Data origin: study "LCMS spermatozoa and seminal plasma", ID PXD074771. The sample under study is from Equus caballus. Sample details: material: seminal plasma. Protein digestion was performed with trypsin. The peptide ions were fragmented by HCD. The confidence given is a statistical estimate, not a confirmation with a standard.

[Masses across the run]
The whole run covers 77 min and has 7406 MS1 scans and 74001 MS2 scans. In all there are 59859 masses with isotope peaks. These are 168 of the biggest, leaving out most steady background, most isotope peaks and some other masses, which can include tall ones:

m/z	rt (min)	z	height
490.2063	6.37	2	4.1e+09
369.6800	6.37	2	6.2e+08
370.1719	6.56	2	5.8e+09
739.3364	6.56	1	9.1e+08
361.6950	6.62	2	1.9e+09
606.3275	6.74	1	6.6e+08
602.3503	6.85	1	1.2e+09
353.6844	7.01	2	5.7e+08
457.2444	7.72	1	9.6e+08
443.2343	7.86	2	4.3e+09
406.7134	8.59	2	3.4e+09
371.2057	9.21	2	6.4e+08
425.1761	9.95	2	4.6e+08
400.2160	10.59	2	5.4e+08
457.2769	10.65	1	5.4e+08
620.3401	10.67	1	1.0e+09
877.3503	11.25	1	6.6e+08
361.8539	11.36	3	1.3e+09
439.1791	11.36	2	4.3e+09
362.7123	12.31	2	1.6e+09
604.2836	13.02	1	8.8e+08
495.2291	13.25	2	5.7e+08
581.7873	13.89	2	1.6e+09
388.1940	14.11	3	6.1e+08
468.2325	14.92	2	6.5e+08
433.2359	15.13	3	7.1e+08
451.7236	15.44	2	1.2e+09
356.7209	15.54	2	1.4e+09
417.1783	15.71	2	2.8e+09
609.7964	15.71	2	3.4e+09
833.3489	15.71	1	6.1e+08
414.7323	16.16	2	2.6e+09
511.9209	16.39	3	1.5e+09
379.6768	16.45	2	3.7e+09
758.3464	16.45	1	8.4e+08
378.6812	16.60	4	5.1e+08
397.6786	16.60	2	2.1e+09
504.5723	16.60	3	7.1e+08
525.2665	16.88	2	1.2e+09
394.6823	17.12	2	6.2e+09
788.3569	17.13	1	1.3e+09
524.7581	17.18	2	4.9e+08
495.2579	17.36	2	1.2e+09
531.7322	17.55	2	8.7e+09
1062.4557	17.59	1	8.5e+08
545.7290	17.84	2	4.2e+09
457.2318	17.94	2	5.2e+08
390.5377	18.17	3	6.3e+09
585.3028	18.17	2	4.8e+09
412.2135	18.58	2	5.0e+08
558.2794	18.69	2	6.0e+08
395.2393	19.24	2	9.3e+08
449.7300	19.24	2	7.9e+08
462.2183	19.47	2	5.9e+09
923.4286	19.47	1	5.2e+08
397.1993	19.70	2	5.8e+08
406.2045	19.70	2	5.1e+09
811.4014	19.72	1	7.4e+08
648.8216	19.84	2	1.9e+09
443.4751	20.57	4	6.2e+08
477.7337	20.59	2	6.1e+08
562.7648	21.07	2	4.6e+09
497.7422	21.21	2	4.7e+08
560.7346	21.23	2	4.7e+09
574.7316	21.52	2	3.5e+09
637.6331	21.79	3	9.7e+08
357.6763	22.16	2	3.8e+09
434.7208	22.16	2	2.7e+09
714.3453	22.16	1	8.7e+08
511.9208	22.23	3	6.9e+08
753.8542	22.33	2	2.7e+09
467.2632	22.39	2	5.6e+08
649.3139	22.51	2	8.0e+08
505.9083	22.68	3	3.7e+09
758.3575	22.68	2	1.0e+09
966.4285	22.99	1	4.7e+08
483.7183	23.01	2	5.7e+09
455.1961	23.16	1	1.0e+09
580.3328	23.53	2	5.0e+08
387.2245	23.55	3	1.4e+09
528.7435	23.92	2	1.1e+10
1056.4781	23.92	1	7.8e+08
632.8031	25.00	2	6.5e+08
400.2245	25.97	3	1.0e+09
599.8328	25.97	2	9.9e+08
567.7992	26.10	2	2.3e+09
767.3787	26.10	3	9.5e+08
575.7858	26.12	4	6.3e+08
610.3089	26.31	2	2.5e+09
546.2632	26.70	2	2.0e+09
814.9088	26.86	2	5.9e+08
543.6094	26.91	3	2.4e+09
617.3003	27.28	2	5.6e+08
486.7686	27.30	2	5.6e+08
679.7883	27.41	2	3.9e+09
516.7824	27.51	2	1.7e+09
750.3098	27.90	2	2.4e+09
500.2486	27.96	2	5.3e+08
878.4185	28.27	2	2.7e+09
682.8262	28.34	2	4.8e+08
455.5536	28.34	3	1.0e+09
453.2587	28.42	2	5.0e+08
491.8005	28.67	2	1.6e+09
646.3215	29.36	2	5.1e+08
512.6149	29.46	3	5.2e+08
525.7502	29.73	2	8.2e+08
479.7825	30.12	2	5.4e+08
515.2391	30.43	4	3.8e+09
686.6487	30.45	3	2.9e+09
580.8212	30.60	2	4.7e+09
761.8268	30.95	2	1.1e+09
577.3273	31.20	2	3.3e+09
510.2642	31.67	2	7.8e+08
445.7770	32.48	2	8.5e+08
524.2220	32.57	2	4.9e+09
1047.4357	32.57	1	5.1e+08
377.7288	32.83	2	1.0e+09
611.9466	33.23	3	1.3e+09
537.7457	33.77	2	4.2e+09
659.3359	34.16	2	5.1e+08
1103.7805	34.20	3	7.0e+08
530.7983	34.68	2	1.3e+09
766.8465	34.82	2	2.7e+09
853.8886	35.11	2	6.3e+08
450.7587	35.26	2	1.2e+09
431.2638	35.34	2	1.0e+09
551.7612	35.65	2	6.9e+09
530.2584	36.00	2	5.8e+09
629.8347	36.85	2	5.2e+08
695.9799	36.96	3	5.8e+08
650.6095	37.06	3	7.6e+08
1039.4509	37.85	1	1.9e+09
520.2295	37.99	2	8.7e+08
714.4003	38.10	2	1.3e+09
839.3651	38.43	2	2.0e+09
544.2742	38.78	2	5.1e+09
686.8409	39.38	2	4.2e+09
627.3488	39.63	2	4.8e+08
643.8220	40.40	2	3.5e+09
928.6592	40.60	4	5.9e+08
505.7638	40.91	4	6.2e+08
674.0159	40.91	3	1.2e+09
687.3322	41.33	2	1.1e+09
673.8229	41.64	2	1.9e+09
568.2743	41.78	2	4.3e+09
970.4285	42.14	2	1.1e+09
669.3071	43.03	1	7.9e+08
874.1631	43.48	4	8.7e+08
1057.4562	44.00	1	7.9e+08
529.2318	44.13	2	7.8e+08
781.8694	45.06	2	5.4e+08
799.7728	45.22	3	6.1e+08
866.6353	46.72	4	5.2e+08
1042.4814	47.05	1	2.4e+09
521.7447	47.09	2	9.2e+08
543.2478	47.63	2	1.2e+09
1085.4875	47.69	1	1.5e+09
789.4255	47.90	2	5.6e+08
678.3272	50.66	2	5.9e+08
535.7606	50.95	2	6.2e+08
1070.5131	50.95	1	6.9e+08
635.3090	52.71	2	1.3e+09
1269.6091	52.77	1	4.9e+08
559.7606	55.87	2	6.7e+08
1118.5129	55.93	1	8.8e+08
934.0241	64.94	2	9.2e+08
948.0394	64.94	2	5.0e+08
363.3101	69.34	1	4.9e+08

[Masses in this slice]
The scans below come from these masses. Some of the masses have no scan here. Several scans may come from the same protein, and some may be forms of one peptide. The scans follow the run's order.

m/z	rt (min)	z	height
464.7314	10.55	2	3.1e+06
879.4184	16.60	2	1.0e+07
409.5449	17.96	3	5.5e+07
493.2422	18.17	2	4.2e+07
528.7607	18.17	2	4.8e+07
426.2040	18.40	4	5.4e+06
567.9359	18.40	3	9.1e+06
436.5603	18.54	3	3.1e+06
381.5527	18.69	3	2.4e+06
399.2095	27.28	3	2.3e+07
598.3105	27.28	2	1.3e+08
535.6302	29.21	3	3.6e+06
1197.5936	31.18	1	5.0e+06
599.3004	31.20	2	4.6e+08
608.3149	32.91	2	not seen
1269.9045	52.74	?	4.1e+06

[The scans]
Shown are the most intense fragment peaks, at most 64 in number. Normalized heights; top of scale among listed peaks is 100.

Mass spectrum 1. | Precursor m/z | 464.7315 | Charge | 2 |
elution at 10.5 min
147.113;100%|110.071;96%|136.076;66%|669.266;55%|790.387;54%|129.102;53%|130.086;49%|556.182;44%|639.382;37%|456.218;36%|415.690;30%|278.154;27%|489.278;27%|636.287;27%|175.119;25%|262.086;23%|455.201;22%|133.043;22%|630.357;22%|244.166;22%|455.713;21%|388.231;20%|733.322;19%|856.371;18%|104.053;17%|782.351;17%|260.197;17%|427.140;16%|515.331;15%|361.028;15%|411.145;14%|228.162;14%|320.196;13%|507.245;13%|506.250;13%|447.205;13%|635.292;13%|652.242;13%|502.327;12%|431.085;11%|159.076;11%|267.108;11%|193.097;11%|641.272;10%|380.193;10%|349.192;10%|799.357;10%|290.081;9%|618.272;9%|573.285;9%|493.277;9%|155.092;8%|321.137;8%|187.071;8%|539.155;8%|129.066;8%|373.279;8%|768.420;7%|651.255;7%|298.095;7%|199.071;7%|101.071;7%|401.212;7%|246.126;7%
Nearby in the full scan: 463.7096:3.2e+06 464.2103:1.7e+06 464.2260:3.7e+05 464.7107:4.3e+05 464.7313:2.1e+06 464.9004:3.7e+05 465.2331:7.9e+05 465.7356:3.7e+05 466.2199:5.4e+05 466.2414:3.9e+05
Marked peaks: immonium H (110.071); y1-H2O+ (129.102); y1-NH3+ (130.086); a1+ (133.043); y1+ (147.113); y2+ (260.197); a2+ (262.086); internal-EH (267.108); b2+ (290.081); y5++ (320.196); y3+ (373.279); internal-HEL (380.193); b3+ (427.140); precursor-NH3++ (456.218); internal-HELL (493.277); y4+ (502.327); b4+ (556.182); y5+ (639.382); a5+ (641.272); b5-H2O+ (651.255); b5+ (669.266); y6+ (768.420); b6+ (782.351)
Suggested sequence: C(+57.02)EHELLK
Probability: 99%
Source protein: Cysteine-rich secretory protein 3 (CRISP3, O19010)

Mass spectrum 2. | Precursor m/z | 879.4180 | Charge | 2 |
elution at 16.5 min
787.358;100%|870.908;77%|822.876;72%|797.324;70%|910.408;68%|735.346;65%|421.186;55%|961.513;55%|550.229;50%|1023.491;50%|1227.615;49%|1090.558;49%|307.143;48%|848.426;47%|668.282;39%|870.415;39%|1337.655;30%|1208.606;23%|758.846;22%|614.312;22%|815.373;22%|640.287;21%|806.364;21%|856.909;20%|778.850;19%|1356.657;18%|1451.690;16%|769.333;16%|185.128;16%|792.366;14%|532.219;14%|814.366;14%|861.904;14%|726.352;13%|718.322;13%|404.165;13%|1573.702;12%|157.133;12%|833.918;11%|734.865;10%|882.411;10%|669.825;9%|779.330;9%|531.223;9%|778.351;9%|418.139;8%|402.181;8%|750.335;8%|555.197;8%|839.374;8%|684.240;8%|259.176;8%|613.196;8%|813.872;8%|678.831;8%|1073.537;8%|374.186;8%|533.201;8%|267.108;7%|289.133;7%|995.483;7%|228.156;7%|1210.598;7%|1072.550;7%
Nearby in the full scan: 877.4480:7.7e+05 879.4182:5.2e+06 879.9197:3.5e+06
Marked peaks: a2+ (157.133); b2+ (185.128); internal-EH (267.108); y2-H2O+ (289.133); y2+ (307.143); a4+ (374.186); b4+ (402.181); internal-AGC(+57.02)E (418.139); y3+ (421.186); b5+ (531.223); y4-H2O+ (532.219); y4-NH3+ (533.201); y4+ (550.229); y9++ (614.312); a6+ (640.287); b6+ (668.282); y10-H2O++ (669.825); y10++ (678.831); y5-NH3+ (718.322); b12++ (726.352); y5+ (735.346); y11-NH3++ (750.335); y11++ (758.846); a7+ (769.333); y12-H2O++ (778.351); y12-NH3++ (778.850); y12++ (787.358); b7+ (797.324); b13++ (806.364); y13-H2O++ (813.872); y13-NH3++ (814.366); y13++ (822.876); y6+ (848.426); precursor-H2O++ (870.415); precursor-NH3++ (870.908); a8+ (882.411); b8+ (910.408); y7+ (961.513); b9+ (1023.491); y8-H2O+ (1072.550); y8-NH3+ (1073.537); y8+ (1090.558); b10+ (1208.606); y9-NH3+ (1210.598); y9+ (1227.615); b11+ (1337.655); y10+ (1356.657); b12+ (1451.690); y12+ (1573.702)
Suggested sequence: IAGC(+57.02)EHELLK(+57.02)ENC(+57.02)K
Probability: 90%
Source protein: Cysteine-rich secretory protein 3 (CRISP3, O19010)

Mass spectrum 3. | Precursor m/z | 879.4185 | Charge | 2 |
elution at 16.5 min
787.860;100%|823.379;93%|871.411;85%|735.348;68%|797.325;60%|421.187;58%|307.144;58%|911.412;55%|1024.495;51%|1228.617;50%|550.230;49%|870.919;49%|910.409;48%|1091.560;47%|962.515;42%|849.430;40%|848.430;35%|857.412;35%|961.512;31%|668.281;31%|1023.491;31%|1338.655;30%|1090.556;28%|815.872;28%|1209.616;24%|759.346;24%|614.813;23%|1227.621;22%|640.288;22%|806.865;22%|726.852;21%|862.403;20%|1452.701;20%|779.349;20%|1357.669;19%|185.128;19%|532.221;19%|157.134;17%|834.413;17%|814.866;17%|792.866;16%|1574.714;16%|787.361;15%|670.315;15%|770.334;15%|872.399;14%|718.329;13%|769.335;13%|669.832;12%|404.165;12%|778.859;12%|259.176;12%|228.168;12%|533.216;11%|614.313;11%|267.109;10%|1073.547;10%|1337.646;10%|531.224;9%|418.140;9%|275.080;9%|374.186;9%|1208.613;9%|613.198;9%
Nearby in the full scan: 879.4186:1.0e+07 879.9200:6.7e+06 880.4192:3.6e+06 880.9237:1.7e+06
The same precursor as scan 2 and at about the same time. The peaks in common include scan 2's y4+, y5+, y6+, y7+, y8+, y9+, y9++ and y12++.
Marked peaks: a2+ (157.134); b2+ (185.128); internal-EH (267.109); internal-NC(+57.02) (275.080); y2+ (307.144); internal-AGC(+57.02)E (418.140); y3+ (421.187); b5+ (531.224); y4-H2O+ (532.221); y4+ (550.230); y9++ (614.313); a6+ (640.288); b6+ (668.281); y10-H2O++ (669.832); y10-NH3++ (670.315); y5+ (735.348); a7+ (769.335); y12++ (787.361); b7+ (797.325); y6+ (848.430); b8+ (910.409); b8+ M+1 (911.412); y7+ (961.512); b9+ (1023.491); y8+ (1090.556); b10+ (1208.613); y9-H2O+ (1209.616); y9+ (1227.621); b11+ (1337.646); y10-H2O+ (1338.655)
Suggested sequence: IAGC(+57.02)EHELLK(+57.02)ENC(+57.02)K
Probability: 90%
Source protein: Cysteine-rich secretory protein 3 (CRISP3, O19010)

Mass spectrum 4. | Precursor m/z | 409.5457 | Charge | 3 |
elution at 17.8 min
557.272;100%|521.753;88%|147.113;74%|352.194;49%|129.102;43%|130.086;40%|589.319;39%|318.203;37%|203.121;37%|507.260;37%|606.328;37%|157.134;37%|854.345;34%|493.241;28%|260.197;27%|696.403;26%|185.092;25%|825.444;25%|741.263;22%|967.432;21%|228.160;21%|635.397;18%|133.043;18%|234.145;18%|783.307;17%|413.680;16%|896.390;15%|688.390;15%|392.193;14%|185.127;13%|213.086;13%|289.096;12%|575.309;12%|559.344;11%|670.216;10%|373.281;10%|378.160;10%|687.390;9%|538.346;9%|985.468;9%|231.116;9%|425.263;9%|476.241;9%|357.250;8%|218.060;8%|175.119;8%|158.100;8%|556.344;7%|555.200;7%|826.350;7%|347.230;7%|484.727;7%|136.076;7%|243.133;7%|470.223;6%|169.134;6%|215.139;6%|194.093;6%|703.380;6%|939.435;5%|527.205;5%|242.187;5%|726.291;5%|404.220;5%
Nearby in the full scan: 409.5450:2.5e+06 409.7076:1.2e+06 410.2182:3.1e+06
Compared with scan 1, the neutral mass is about 298.17 Da heavier. The peaks in common include that scan's y1+, y2+ and y3+. Shifted by that mass: that scan's b4+ to 854.345 (b7+ here), b5+ to 967.432 (b8+ here).
Marked peaks: y1-H2O+ (129.102); y1-NH3+ (130.086); immonium C(cam) (133.043); y1+ (147.113); a2+ (157.134); b2+ (185.127); internal-GC(+57.02) (218.060); y2-H2O+ (242.187); y2+ (260.197); internal-AGC(+57.02) (289.096); y3+ (373.281); y6-H2O++ (404.220); y7-NH3++ (484.727); y7++ (493.241); y8++ (521.753); y9++ (557.272); y4+ (559.344); y5+ (696.403); y6+ (825.444); a7+ (826.350); b7+ (854.345); a8+ (939.435); b8+ (967.432); y7+ (985.468)
Suggested sequence: IAGC(+57.02)EHE(+57.02)LLK
Probability: 75%
Also possible: IAGC(+57.02)EH(+57.02)ELLK (15%)
Positional isomers that this scan does not fully resolve.
Source protein: Cysteine-rich secretory protein 3 (CRISP3, O19010)

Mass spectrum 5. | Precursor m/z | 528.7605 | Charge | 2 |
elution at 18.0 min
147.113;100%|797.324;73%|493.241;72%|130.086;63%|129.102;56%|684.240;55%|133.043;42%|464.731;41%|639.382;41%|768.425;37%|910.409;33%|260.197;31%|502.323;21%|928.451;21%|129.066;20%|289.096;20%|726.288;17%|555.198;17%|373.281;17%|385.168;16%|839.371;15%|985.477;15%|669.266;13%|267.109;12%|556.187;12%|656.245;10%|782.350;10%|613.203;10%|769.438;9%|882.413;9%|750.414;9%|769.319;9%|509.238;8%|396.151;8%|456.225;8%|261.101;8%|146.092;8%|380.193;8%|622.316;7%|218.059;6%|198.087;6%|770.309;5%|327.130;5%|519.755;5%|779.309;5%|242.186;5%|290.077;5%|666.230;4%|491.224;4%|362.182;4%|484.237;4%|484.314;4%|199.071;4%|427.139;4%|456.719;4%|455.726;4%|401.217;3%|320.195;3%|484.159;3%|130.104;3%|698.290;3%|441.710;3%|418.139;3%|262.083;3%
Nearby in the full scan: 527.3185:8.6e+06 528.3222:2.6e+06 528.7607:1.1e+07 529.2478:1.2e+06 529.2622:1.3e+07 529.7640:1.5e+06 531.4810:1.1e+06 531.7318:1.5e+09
Relative to scan 1, the neutral mass is about 128.06 Da heavier. The peaks in common include scan 1's y1+, y2+, y3+, y4+, y5+, y5++ and y6+. Shifted by that mass: that scan's b2+ to 418.139 (b4+ here), b3+ to 555.198 (b5+ here), b4+ to 684.240 (b6+ here), b5+ to 797.324 (b7+ here), b6+ to 910.409 (b8+ here).
Marked peaks: b2+ (129.066); y1-H2O+ (129.102); y1-NH3+ (130.086); y1-H2O+ M+1 (130.104); immonium C(cam) (133.043); y1+ (147.113); internal-GC(+57.02) (218.059); y2-H2O+ (242.186); y2+ (260.197); a3+ (261.101); internal-EH (267.109); b3+ (289.096); y5++ (320.195); internal-HEL-H2O (362.182); y3+ (373.281); internal-HEL (380.193); internal-EHE (396.151); b4+ (418.139); internal-C(+57.02)EH (427.139); y7-H2O++ (455.726); y7++ (464.731); internal-GC(+57.02)EH (484.159); y8-H2O++ (484.237); y4-H2O+ (484.314); y8++ (493.241); y4+ (502.323); internal-EHEL (509.238); precursor-H2O++ (519.755); b5+ (555.198); y5+ (639.382); a6+ (656.245); b6-H2O+ (666.230); b6+ (684.240); y6-H2O+ (750.414); y6+ (768.425); b7-H2O+ (779.309); b7+ (797.324); a8+ (882.413); b8+ (910.409); y7+ (928.451); y8+ (985.477)
Suggested sequence: AGC(+57.02)EHELLK
Probability: 99%
Source protein: Cysteine-rich secretory protein 3 (CRISP3, O19010)

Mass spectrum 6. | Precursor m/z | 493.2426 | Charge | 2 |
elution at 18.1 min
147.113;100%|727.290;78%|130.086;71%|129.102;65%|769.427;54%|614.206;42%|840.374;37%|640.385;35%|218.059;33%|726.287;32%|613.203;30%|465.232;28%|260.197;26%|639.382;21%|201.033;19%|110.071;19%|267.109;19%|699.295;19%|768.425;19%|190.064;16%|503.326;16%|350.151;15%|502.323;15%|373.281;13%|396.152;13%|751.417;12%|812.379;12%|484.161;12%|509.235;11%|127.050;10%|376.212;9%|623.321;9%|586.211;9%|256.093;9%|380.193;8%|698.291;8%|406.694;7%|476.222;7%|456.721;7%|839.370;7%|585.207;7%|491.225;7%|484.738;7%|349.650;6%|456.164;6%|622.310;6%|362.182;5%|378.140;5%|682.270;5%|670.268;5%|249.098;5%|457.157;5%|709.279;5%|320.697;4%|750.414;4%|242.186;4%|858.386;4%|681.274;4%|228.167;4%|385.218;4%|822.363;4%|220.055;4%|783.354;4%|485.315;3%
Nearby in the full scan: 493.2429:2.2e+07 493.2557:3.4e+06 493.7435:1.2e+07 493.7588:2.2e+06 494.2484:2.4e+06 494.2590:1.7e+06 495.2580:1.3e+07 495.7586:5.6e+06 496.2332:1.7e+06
Relative to scan 1, the neutral mass is about 57.02 Da heavier. Recurring here: that scan's y1+, y2+, y3+, y4+, y5+ and y6+. Moved by the same mass: scan 1's b3+ to 484.161 (b4+ here), b4+ to 613.203 (b5+ here), b5+ to 726.287 (b6+ here), b6+ to 839.370 (b7+ here).
Marked peaks: immonium H (110.071); y1-H2O+ (129.102); y1-NH3+ (130.086); y1+ (147.113); a2+ (190.064); b2+ (218.059); y2-H2O+ (242.186); y2+ (260.197); internal-HEL-H2O (362.182); y3+ (373.281); internal-EHE-H2O (378.140); internal-HEL (380.193); internal-EHE (396.152); a4+ (456.164); b4+ (484.161); y4+ (502.323); internal-EHEL (509.235); a5+ (585.207); b5+ (613.203); y5+ (639.382); a6+ (698.291); b6+ (726.287); y6-H2O+ (750.414); y6+ (768.425); b7+ (839.370)
Suggested sequence: GC(+57.02)EHELLK
Probability: 99%
Source protein: Cysteine-rich secretory protein 3 (CRISP3, O19010)

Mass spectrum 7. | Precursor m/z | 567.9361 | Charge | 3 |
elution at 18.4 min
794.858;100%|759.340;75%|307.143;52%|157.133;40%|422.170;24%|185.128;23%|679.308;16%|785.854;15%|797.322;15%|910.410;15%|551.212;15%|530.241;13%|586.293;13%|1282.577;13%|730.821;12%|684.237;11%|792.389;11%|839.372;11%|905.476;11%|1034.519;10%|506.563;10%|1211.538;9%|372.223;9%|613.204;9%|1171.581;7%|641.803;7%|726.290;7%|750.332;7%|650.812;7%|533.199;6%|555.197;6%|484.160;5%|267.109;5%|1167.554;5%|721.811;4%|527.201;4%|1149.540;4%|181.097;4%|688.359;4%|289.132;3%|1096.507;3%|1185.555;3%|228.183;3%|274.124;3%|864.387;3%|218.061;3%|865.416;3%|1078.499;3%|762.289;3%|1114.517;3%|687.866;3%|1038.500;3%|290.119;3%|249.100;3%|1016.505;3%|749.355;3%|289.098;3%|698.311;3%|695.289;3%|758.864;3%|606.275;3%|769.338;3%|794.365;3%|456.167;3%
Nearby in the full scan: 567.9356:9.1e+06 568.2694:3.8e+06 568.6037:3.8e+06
Compared with scan 2, this peptide measures about 56.03 Da lighter. Shared peaks include scan 2's b2+, b7+, b8+ and y2+. Shifted by that mass: scan 2's y5+ to 679.308, y6+ to 792.389, y7+ to 905.476, y8+ to 1034.519, y9+ to 1171.581.
Marked peaks: a2+ (157.133); b2+ (185.128); internal-GC(+57.02) (218.061); internal-EH-H2O (249.100); internal-EH (267.109); internal-AGC(+57.02) (289.098); y2-H2O+ (289.132); y2-NH3+ (290.119); y2+ (307.143); y3+ (422.170); internal-GC(+57.02)EH (484.160); y12+++ (506.563); y13+++ (530.241); y4-H2O+ (533.199); y4+ (551.212); y9++ (586.293); y10-H2O++ (641.803); y10++ (650.812); y5+ (679.308); y12-H2O++ (750.332); y12++ (759.340); b13-H2O++ (769.338); y13-H2O++ (785.854); y6+ (792.389); y13++ (794.858); b7+ (797.322); y7+ (905.476); b8+ (910.410); y8-H2O+ (1016.505); y8+ (1034.519); y9+ (1171.581)
Suggested sequence: IAGC(+57.02)EHELLKEN(+0.98)C(+57.02)K
Probability: 99%
Source protein: Cysteine-rich secretory protein 3 (CRISP3, O19010)

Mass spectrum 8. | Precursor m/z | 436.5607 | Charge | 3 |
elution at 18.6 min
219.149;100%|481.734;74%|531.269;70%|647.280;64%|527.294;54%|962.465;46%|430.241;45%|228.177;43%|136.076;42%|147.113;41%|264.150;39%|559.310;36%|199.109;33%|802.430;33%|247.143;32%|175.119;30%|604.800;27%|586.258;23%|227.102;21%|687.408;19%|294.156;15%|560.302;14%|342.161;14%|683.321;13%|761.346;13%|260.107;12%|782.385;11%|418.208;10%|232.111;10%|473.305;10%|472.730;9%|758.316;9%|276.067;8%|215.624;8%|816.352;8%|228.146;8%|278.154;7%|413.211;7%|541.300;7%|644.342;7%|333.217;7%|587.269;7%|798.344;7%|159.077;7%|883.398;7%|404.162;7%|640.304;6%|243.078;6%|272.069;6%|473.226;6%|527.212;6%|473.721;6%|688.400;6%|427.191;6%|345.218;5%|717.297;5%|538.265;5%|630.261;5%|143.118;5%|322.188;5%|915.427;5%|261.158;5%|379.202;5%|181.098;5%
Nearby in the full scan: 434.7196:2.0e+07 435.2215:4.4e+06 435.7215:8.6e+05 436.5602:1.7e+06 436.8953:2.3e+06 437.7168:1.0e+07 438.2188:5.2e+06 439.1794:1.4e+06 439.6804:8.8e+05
Marked peaks: y1+ (147.113); internal-PE-CO (199.109); a2+ (219.149); internal-PE (227.102); internal-VC(+57.02)-CO (232.111); b2+ (247.143); internal-VC(+57.02) (260.107); internal-C(+57.02)D (276.067); y3+ (333.217); internal-C(+57.02)DK (404.162); y8-H2O++ (472.730); y8-NH3++ (473.226); y8++ (481.734); y9++ (531.269); y5-H2O+ (541.300); y5+ (559.310); y10++ (604.800); y6+ (687.408); y7+ (802.430); y8+ (962.465)
Suggested sequence: VFVC(+57.02)DKPESVK
Probability: 99%
Source protein: Calmin (CLMN, A0A5F5PTQ3)
Probable co-eluting peptide: GVHYEPVPPASR, charge 3, m/z 436.89; its peaks: y1+ (175.119); b3+ (294.156); y4+ (430.241); y5+ (527.294); b7+ (782.385)

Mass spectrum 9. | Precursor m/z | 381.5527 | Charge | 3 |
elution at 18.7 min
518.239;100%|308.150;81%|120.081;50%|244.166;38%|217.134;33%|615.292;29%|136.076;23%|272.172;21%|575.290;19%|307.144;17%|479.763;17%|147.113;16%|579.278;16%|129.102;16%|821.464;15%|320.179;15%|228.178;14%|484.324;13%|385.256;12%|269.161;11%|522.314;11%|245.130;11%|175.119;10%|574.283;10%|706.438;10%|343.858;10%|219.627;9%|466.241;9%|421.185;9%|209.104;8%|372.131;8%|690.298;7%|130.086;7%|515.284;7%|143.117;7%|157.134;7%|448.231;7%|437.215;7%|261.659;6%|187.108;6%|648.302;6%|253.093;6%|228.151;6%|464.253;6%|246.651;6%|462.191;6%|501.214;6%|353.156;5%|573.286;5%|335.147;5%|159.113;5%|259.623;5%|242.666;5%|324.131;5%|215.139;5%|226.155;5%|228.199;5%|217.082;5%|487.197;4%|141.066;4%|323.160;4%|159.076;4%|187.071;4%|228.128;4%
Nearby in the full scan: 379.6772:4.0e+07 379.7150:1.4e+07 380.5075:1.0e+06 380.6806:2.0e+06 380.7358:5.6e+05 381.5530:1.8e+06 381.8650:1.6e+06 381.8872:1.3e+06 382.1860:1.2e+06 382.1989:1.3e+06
Marked peaks: a2+ (157.134); y1+ (175.119); y4++ (261.659); y2+ (272.172); y8+++ (320.179); y9+++ (343.858); y3+ (385.256); b4+ (437.215); y8++ (479.763); y9++ (515.284); y4+ (522.314); y6+ (706.438); y7+ (821.464)
Suggested sequence: IAHDALHIPR
Probability: 90%
Source protein: Calmin (CLMN, A0A5F5PTQ3)

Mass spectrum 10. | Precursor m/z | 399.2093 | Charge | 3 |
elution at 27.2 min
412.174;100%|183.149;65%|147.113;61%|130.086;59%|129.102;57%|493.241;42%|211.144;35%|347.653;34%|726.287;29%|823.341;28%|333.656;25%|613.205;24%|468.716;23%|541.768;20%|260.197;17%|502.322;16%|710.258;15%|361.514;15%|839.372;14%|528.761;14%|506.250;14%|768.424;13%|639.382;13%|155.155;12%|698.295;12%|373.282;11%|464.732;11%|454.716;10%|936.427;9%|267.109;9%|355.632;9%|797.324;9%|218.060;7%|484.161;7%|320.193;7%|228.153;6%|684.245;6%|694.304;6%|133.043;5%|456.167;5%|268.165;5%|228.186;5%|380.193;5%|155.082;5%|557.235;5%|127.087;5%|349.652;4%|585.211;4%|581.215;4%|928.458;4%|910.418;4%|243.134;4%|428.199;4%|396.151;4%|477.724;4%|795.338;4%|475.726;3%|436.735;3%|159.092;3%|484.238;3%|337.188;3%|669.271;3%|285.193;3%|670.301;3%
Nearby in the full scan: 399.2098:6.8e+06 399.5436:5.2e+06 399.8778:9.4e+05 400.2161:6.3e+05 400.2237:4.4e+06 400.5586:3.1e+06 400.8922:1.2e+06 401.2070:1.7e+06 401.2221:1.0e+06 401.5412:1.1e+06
Against scan 5, the neutral mass is about 139.10 Da heavier. Shared peaks include that scan's y3+, y4+, y5+, y5++, y6+, y7+, y7++ and y8++. Moved by the same mass: that scan's b2+ to 268.165 (b3+ here), b3+ to 428.199 (b4+ here), b4+ to 557.235 (b5+ here), b5+ to 694.304 (b6+ here), b6+ to 823.341 (b7+ here).
Marked peaks: y1-H2O+ (129.102); y1-NH3+ (130.086); immonium C(cam) (133.043); y1+ (147.113); a2+ (183.149); b2+ (211.144); internal-GC(+57.02) (218.060); internal-EL (243.134); y2+ (260.197); internal-EH (267.109); b3+ (268.165); y5++ (320.193); b6++ (347.653); y3+ (373.282); internal-HEL (380.193); internal-EHE (396.151); b7++ (412.174); b4+ (428.199); y7++ (464.732); b8++ (468.716); internal-GC(+57.02)EH (484.161); y8-H2O++ (484.238); y8++ (493.241); y4+ (502.322); y9++ (528.761); b5+ (557.235); y5+ (639.382); b6+ (694.304); y6+ (768.424); b7+ (823.341); y7+ (928.458); b8+ (936.427)
Suggested sequence: (+26.02)-IAGC(+57.02)EHELLK
Probability: 85%
Source protein: Cysteine-rich secretory protein 3 (CRISP3, O19010)

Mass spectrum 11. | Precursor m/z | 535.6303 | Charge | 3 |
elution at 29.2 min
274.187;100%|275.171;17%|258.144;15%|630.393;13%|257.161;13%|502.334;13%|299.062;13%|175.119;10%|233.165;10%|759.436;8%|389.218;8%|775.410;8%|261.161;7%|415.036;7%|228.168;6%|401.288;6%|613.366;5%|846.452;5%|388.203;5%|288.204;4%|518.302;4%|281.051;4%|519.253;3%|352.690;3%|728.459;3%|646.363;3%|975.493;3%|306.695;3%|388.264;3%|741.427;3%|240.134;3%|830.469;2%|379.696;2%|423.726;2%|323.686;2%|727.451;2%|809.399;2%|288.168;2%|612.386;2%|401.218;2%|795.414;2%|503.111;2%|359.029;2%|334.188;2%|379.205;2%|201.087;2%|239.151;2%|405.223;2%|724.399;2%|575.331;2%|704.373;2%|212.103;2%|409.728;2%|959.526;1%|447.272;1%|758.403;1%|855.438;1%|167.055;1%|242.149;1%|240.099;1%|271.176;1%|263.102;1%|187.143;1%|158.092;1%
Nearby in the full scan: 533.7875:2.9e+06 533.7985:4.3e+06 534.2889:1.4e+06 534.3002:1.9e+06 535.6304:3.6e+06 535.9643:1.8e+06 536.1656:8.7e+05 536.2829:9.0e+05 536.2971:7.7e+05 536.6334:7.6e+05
Marked peaks: y1-NH3+ (158.092); y1+ (175.119); y2-NH3+ (271.176); y2+ (288.204); y5-H2O++ (306.695); b6++ (323.686); internal-PVH (334.188); b7-H2O++ (379.205); b7-NH3++ (379.696); b7++ (388.203); y3+ (401.288); b4+ (405.223); b8++ (423.726); internal-PVHL (447.272); y4+ (502.334); b5+ (518.302); internal-PVHLQ (575.331); y5-H2O+ (612.386); y5-NH3+ (613.366); y5+ (630.393); b6+ (646.363); internal-PVHLQE (704.373); y6-H2O+ (741.427); y13-H2O++ (758.403); y6+ (759.436); b7+ (775.410); y7+ (830.469); b8+ (846.452); y8+ (959.526); b9+ (975.493)
Suggested sequence: APVHLQEAEQTIIR
Probability: 99%
Source protein: tryptase (A0A3Q2HEL3)

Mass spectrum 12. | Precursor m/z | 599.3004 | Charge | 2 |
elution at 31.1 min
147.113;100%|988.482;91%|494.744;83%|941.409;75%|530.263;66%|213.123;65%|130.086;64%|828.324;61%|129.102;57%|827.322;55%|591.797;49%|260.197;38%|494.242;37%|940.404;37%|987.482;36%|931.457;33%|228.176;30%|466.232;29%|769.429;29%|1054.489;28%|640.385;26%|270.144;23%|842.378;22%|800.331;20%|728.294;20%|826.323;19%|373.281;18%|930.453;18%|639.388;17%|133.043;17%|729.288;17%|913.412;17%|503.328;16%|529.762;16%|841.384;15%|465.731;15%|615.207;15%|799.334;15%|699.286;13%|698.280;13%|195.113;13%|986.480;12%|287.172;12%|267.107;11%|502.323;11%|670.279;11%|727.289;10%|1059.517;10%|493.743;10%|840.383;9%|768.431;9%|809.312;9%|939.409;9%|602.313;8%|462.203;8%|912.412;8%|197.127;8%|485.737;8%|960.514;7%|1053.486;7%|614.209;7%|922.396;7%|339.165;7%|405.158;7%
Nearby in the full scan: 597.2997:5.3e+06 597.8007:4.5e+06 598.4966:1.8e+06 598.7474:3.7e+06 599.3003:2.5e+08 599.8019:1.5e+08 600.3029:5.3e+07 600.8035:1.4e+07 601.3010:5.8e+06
Relative to scan 10, the neutral mass is about 1.98 Da heavier. The peaks in common include that scan's y1+, y2+, y3+, y4+, y5+ and y6+. Shifted by that mass: that scan's b2+ to 213.123, b3+ to 270.144.
Marked peaks: y1-H2O+ (129.102); y1-NH3+ (130.086); immonium C(cam) (133.043); y1+ (147.113); b2-H2O+ (195.113); b2+ (213.123); y2+ (260.197); b3+ (270.144); y3+ (373.281); y4+ (502.323); y5+ (639.388); y6+ (768.431)
Suggested sequence: (+27.99)-IAGC(+57.02)EHELLK
Probability: 85%
Source protein: Cysteine-rich secretory protein 3 (CRISP3, O19010)

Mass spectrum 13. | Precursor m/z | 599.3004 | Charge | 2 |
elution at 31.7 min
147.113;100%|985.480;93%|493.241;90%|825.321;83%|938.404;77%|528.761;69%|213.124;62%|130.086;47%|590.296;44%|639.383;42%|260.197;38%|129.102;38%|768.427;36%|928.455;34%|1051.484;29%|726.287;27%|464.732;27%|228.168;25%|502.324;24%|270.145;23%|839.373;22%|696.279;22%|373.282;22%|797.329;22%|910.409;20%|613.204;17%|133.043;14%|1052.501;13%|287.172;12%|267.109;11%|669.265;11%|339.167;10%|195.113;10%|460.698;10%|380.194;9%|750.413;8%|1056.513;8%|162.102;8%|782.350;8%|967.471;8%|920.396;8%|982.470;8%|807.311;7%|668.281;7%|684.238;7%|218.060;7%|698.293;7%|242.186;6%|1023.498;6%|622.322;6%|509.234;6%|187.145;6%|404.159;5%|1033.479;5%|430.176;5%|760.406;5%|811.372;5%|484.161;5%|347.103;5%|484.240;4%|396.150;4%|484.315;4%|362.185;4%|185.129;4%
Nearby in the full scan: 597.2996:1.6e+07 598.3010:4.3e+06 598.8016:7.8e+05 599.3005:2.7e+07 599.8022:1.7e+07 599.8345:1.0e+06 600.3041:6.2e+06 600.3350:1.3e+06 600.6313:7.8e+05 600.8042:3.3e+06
Same precursor as scan 12. The peaks in common include scan 12's b2+, b3+, y1+, y2+, y3+, y4+, y5+ and y6+.
Marked peaks: y1-H2O+ (129.102); y1-NH3+ (130.086); immonium C(cam) (133.043); y1+ (147.113); a2+ (185.129); b2-H2O+ (195.113); b2+ (213.124); internal-GC(+57.02) (218.060); y2-H2O+ (242.186); y2+ (260.197); internal-EH (267.109); b3+ (270.145); internal-GC(+57.02)E (347.103); internal-HEL-H2O (362.185); y3+ (373.282); internal-HEL (380.194); internal-EHE (396.150); b7-H2O++ (404.159); b4+ (430.176); b8-H2O++ (460.698); y7++ (464.732); internal-GC(+57.02)EH (484.161); y8-H2O++ (484.240); y4-H2O+ (484.315); y8++ (493.241); y4+ (502.324); internal-EHEL (509.234); y9++ (528.761); precursor-H2O++ (590.296); y5+ (639.383); a6+ (668.281); b6+ (696.279); y6-H2O+ (750.413); y6+ (768.427); a7+ (797.329); b7-H2O+ (807.311); b7+ (825.321); a8+ (910.409); b8-H2O+ (920.396); y7+ (928.455); b8+ (938.404); y8-H2O+ (967.471); y8+ (985.480); a9+ (1023.498); b9-H2O+ (1033.479); b9+ (1051.484); y9+ (1056.513)
Suggested sequence: (+27.99)-IAGC(+57.02)EHELLK
Probability: 90%
Source protein: Cysteine-rich secretory protein 3 (CRISP3, O19010)

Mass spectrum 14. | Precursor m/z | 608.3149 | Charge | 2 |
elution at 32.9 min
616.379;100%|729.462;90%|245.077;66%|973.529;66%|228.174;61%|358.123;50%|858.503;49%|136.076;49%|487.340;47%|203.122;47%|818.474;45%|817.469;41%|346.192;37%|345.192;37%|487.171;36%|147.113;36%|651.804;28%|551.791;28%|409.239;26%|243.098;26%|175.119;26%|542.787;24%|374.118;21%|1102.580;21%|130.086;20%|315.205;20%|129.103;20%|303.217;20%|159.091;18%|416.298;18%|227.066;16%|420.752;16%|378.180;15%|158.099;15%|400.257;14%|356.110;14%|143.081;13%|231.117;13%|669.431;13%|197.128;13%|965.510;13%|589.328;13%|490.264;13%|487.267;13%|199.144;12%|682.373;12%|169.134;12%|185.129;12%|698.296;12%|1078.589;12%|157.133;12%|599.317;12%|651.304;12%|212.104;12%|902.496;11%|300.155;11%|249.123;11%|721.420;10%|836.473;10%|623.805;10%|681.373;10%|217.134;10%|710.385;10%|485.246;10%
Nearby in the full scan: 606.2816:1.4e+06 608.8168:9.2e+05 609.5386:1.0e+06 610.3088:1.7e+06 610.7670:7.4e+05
Marked peaks: y1-H2O+ (129.103); y1-NH3+ (130.086); y1+ (147.113); internal-AL-CO (157.133); internal-AL (185.129); internal-ED-H2O (227.066); b2+ (243.098); internal-ED (245.077); y2+ (303.217); internal-EDE-H2O (356.110); b3+ (358.123); internal-EDE (374.118); y3+ (416.298); y7-H2O++ (420.752); b4+ (487.171); y8++ (487.267); y4+ (487.340); y9-H2O++ (542.787); y9++ (551.791); precursor-H2O++ (599.317); y5+ (616.379); y6+ (729.462); y7+ (858.503); y8+ (973.529); y9+ (1102.580)
Suggested sequence: (+42.01)-AEDELEALRK
Probability: 99%
Source protein: Programmed cell death protein 5 (PDCD5, F7BLG9)

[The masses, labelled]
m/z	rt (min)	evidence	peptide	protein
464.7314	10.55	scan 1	C(+57.02)EHELLK	CRISP3
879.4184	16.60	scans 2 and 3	IAGC(+57.02)EHELLK(+57.02)ENC(+57.02)K	CRISP3
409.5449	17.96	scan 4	IAGC(+57.02)EHE(+57.02)LLK (site uncertain)	CRISP3
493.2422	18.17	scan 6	GC(+57.02)EHELLK	CRISP3
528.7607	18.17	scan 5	AGC(+57.02)EHELLK	CRISP3
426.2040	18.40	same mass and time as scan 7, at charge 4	IAGC(+57.02)EHELLKEN(+0.98)C(+57.02)K	CRISP3
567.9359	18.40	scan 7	IAGC(+57.02)EHELLKEN(+0.98)C(+57.02)K	CRISP3
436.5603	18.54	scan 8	VFVC(+57.02)DKPESVK	CLMN
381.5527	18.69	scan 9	IAHDALHIPR	CLMN
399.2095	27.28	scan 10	(+26.02)-IAGC(+57.02)EHELLK	CRISP3
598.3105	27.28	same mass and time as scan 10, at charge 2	(+26.02)-IAGC(+57.02)EHELLK	CRISP3
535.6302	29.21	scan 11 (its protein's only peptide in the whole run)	APVHLQEAEQTIIR	tryptase (A0A3Q2HEL3) (rests on one peptide)
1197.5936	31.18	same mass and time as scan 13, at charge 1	(+27.99)-IAGC(+57.02)EHELLK	CRISP3
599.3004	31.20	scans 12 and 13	(+27.99)-IAGC(+57.02)EHELLK	CRISP3
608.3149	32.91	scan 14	(+42.01)-AEDELEALRK	PDCD5
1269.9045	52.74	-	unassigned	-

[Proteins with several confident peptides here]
- Scans 1, 2, 3, 4, 5, 6, 7, 10, 12 and 13: 5 peptides of Cysteine-rich secretory protein 3 (CRISP3, O19010). These scans cover residues 222-235 of its 245 residues.
- Scans 8 and 9: 2 peptides of Calmin (CLMN, A0A5F5PTQ3). These scans cover residues 253-262 and 350-360 of its 1073 residues.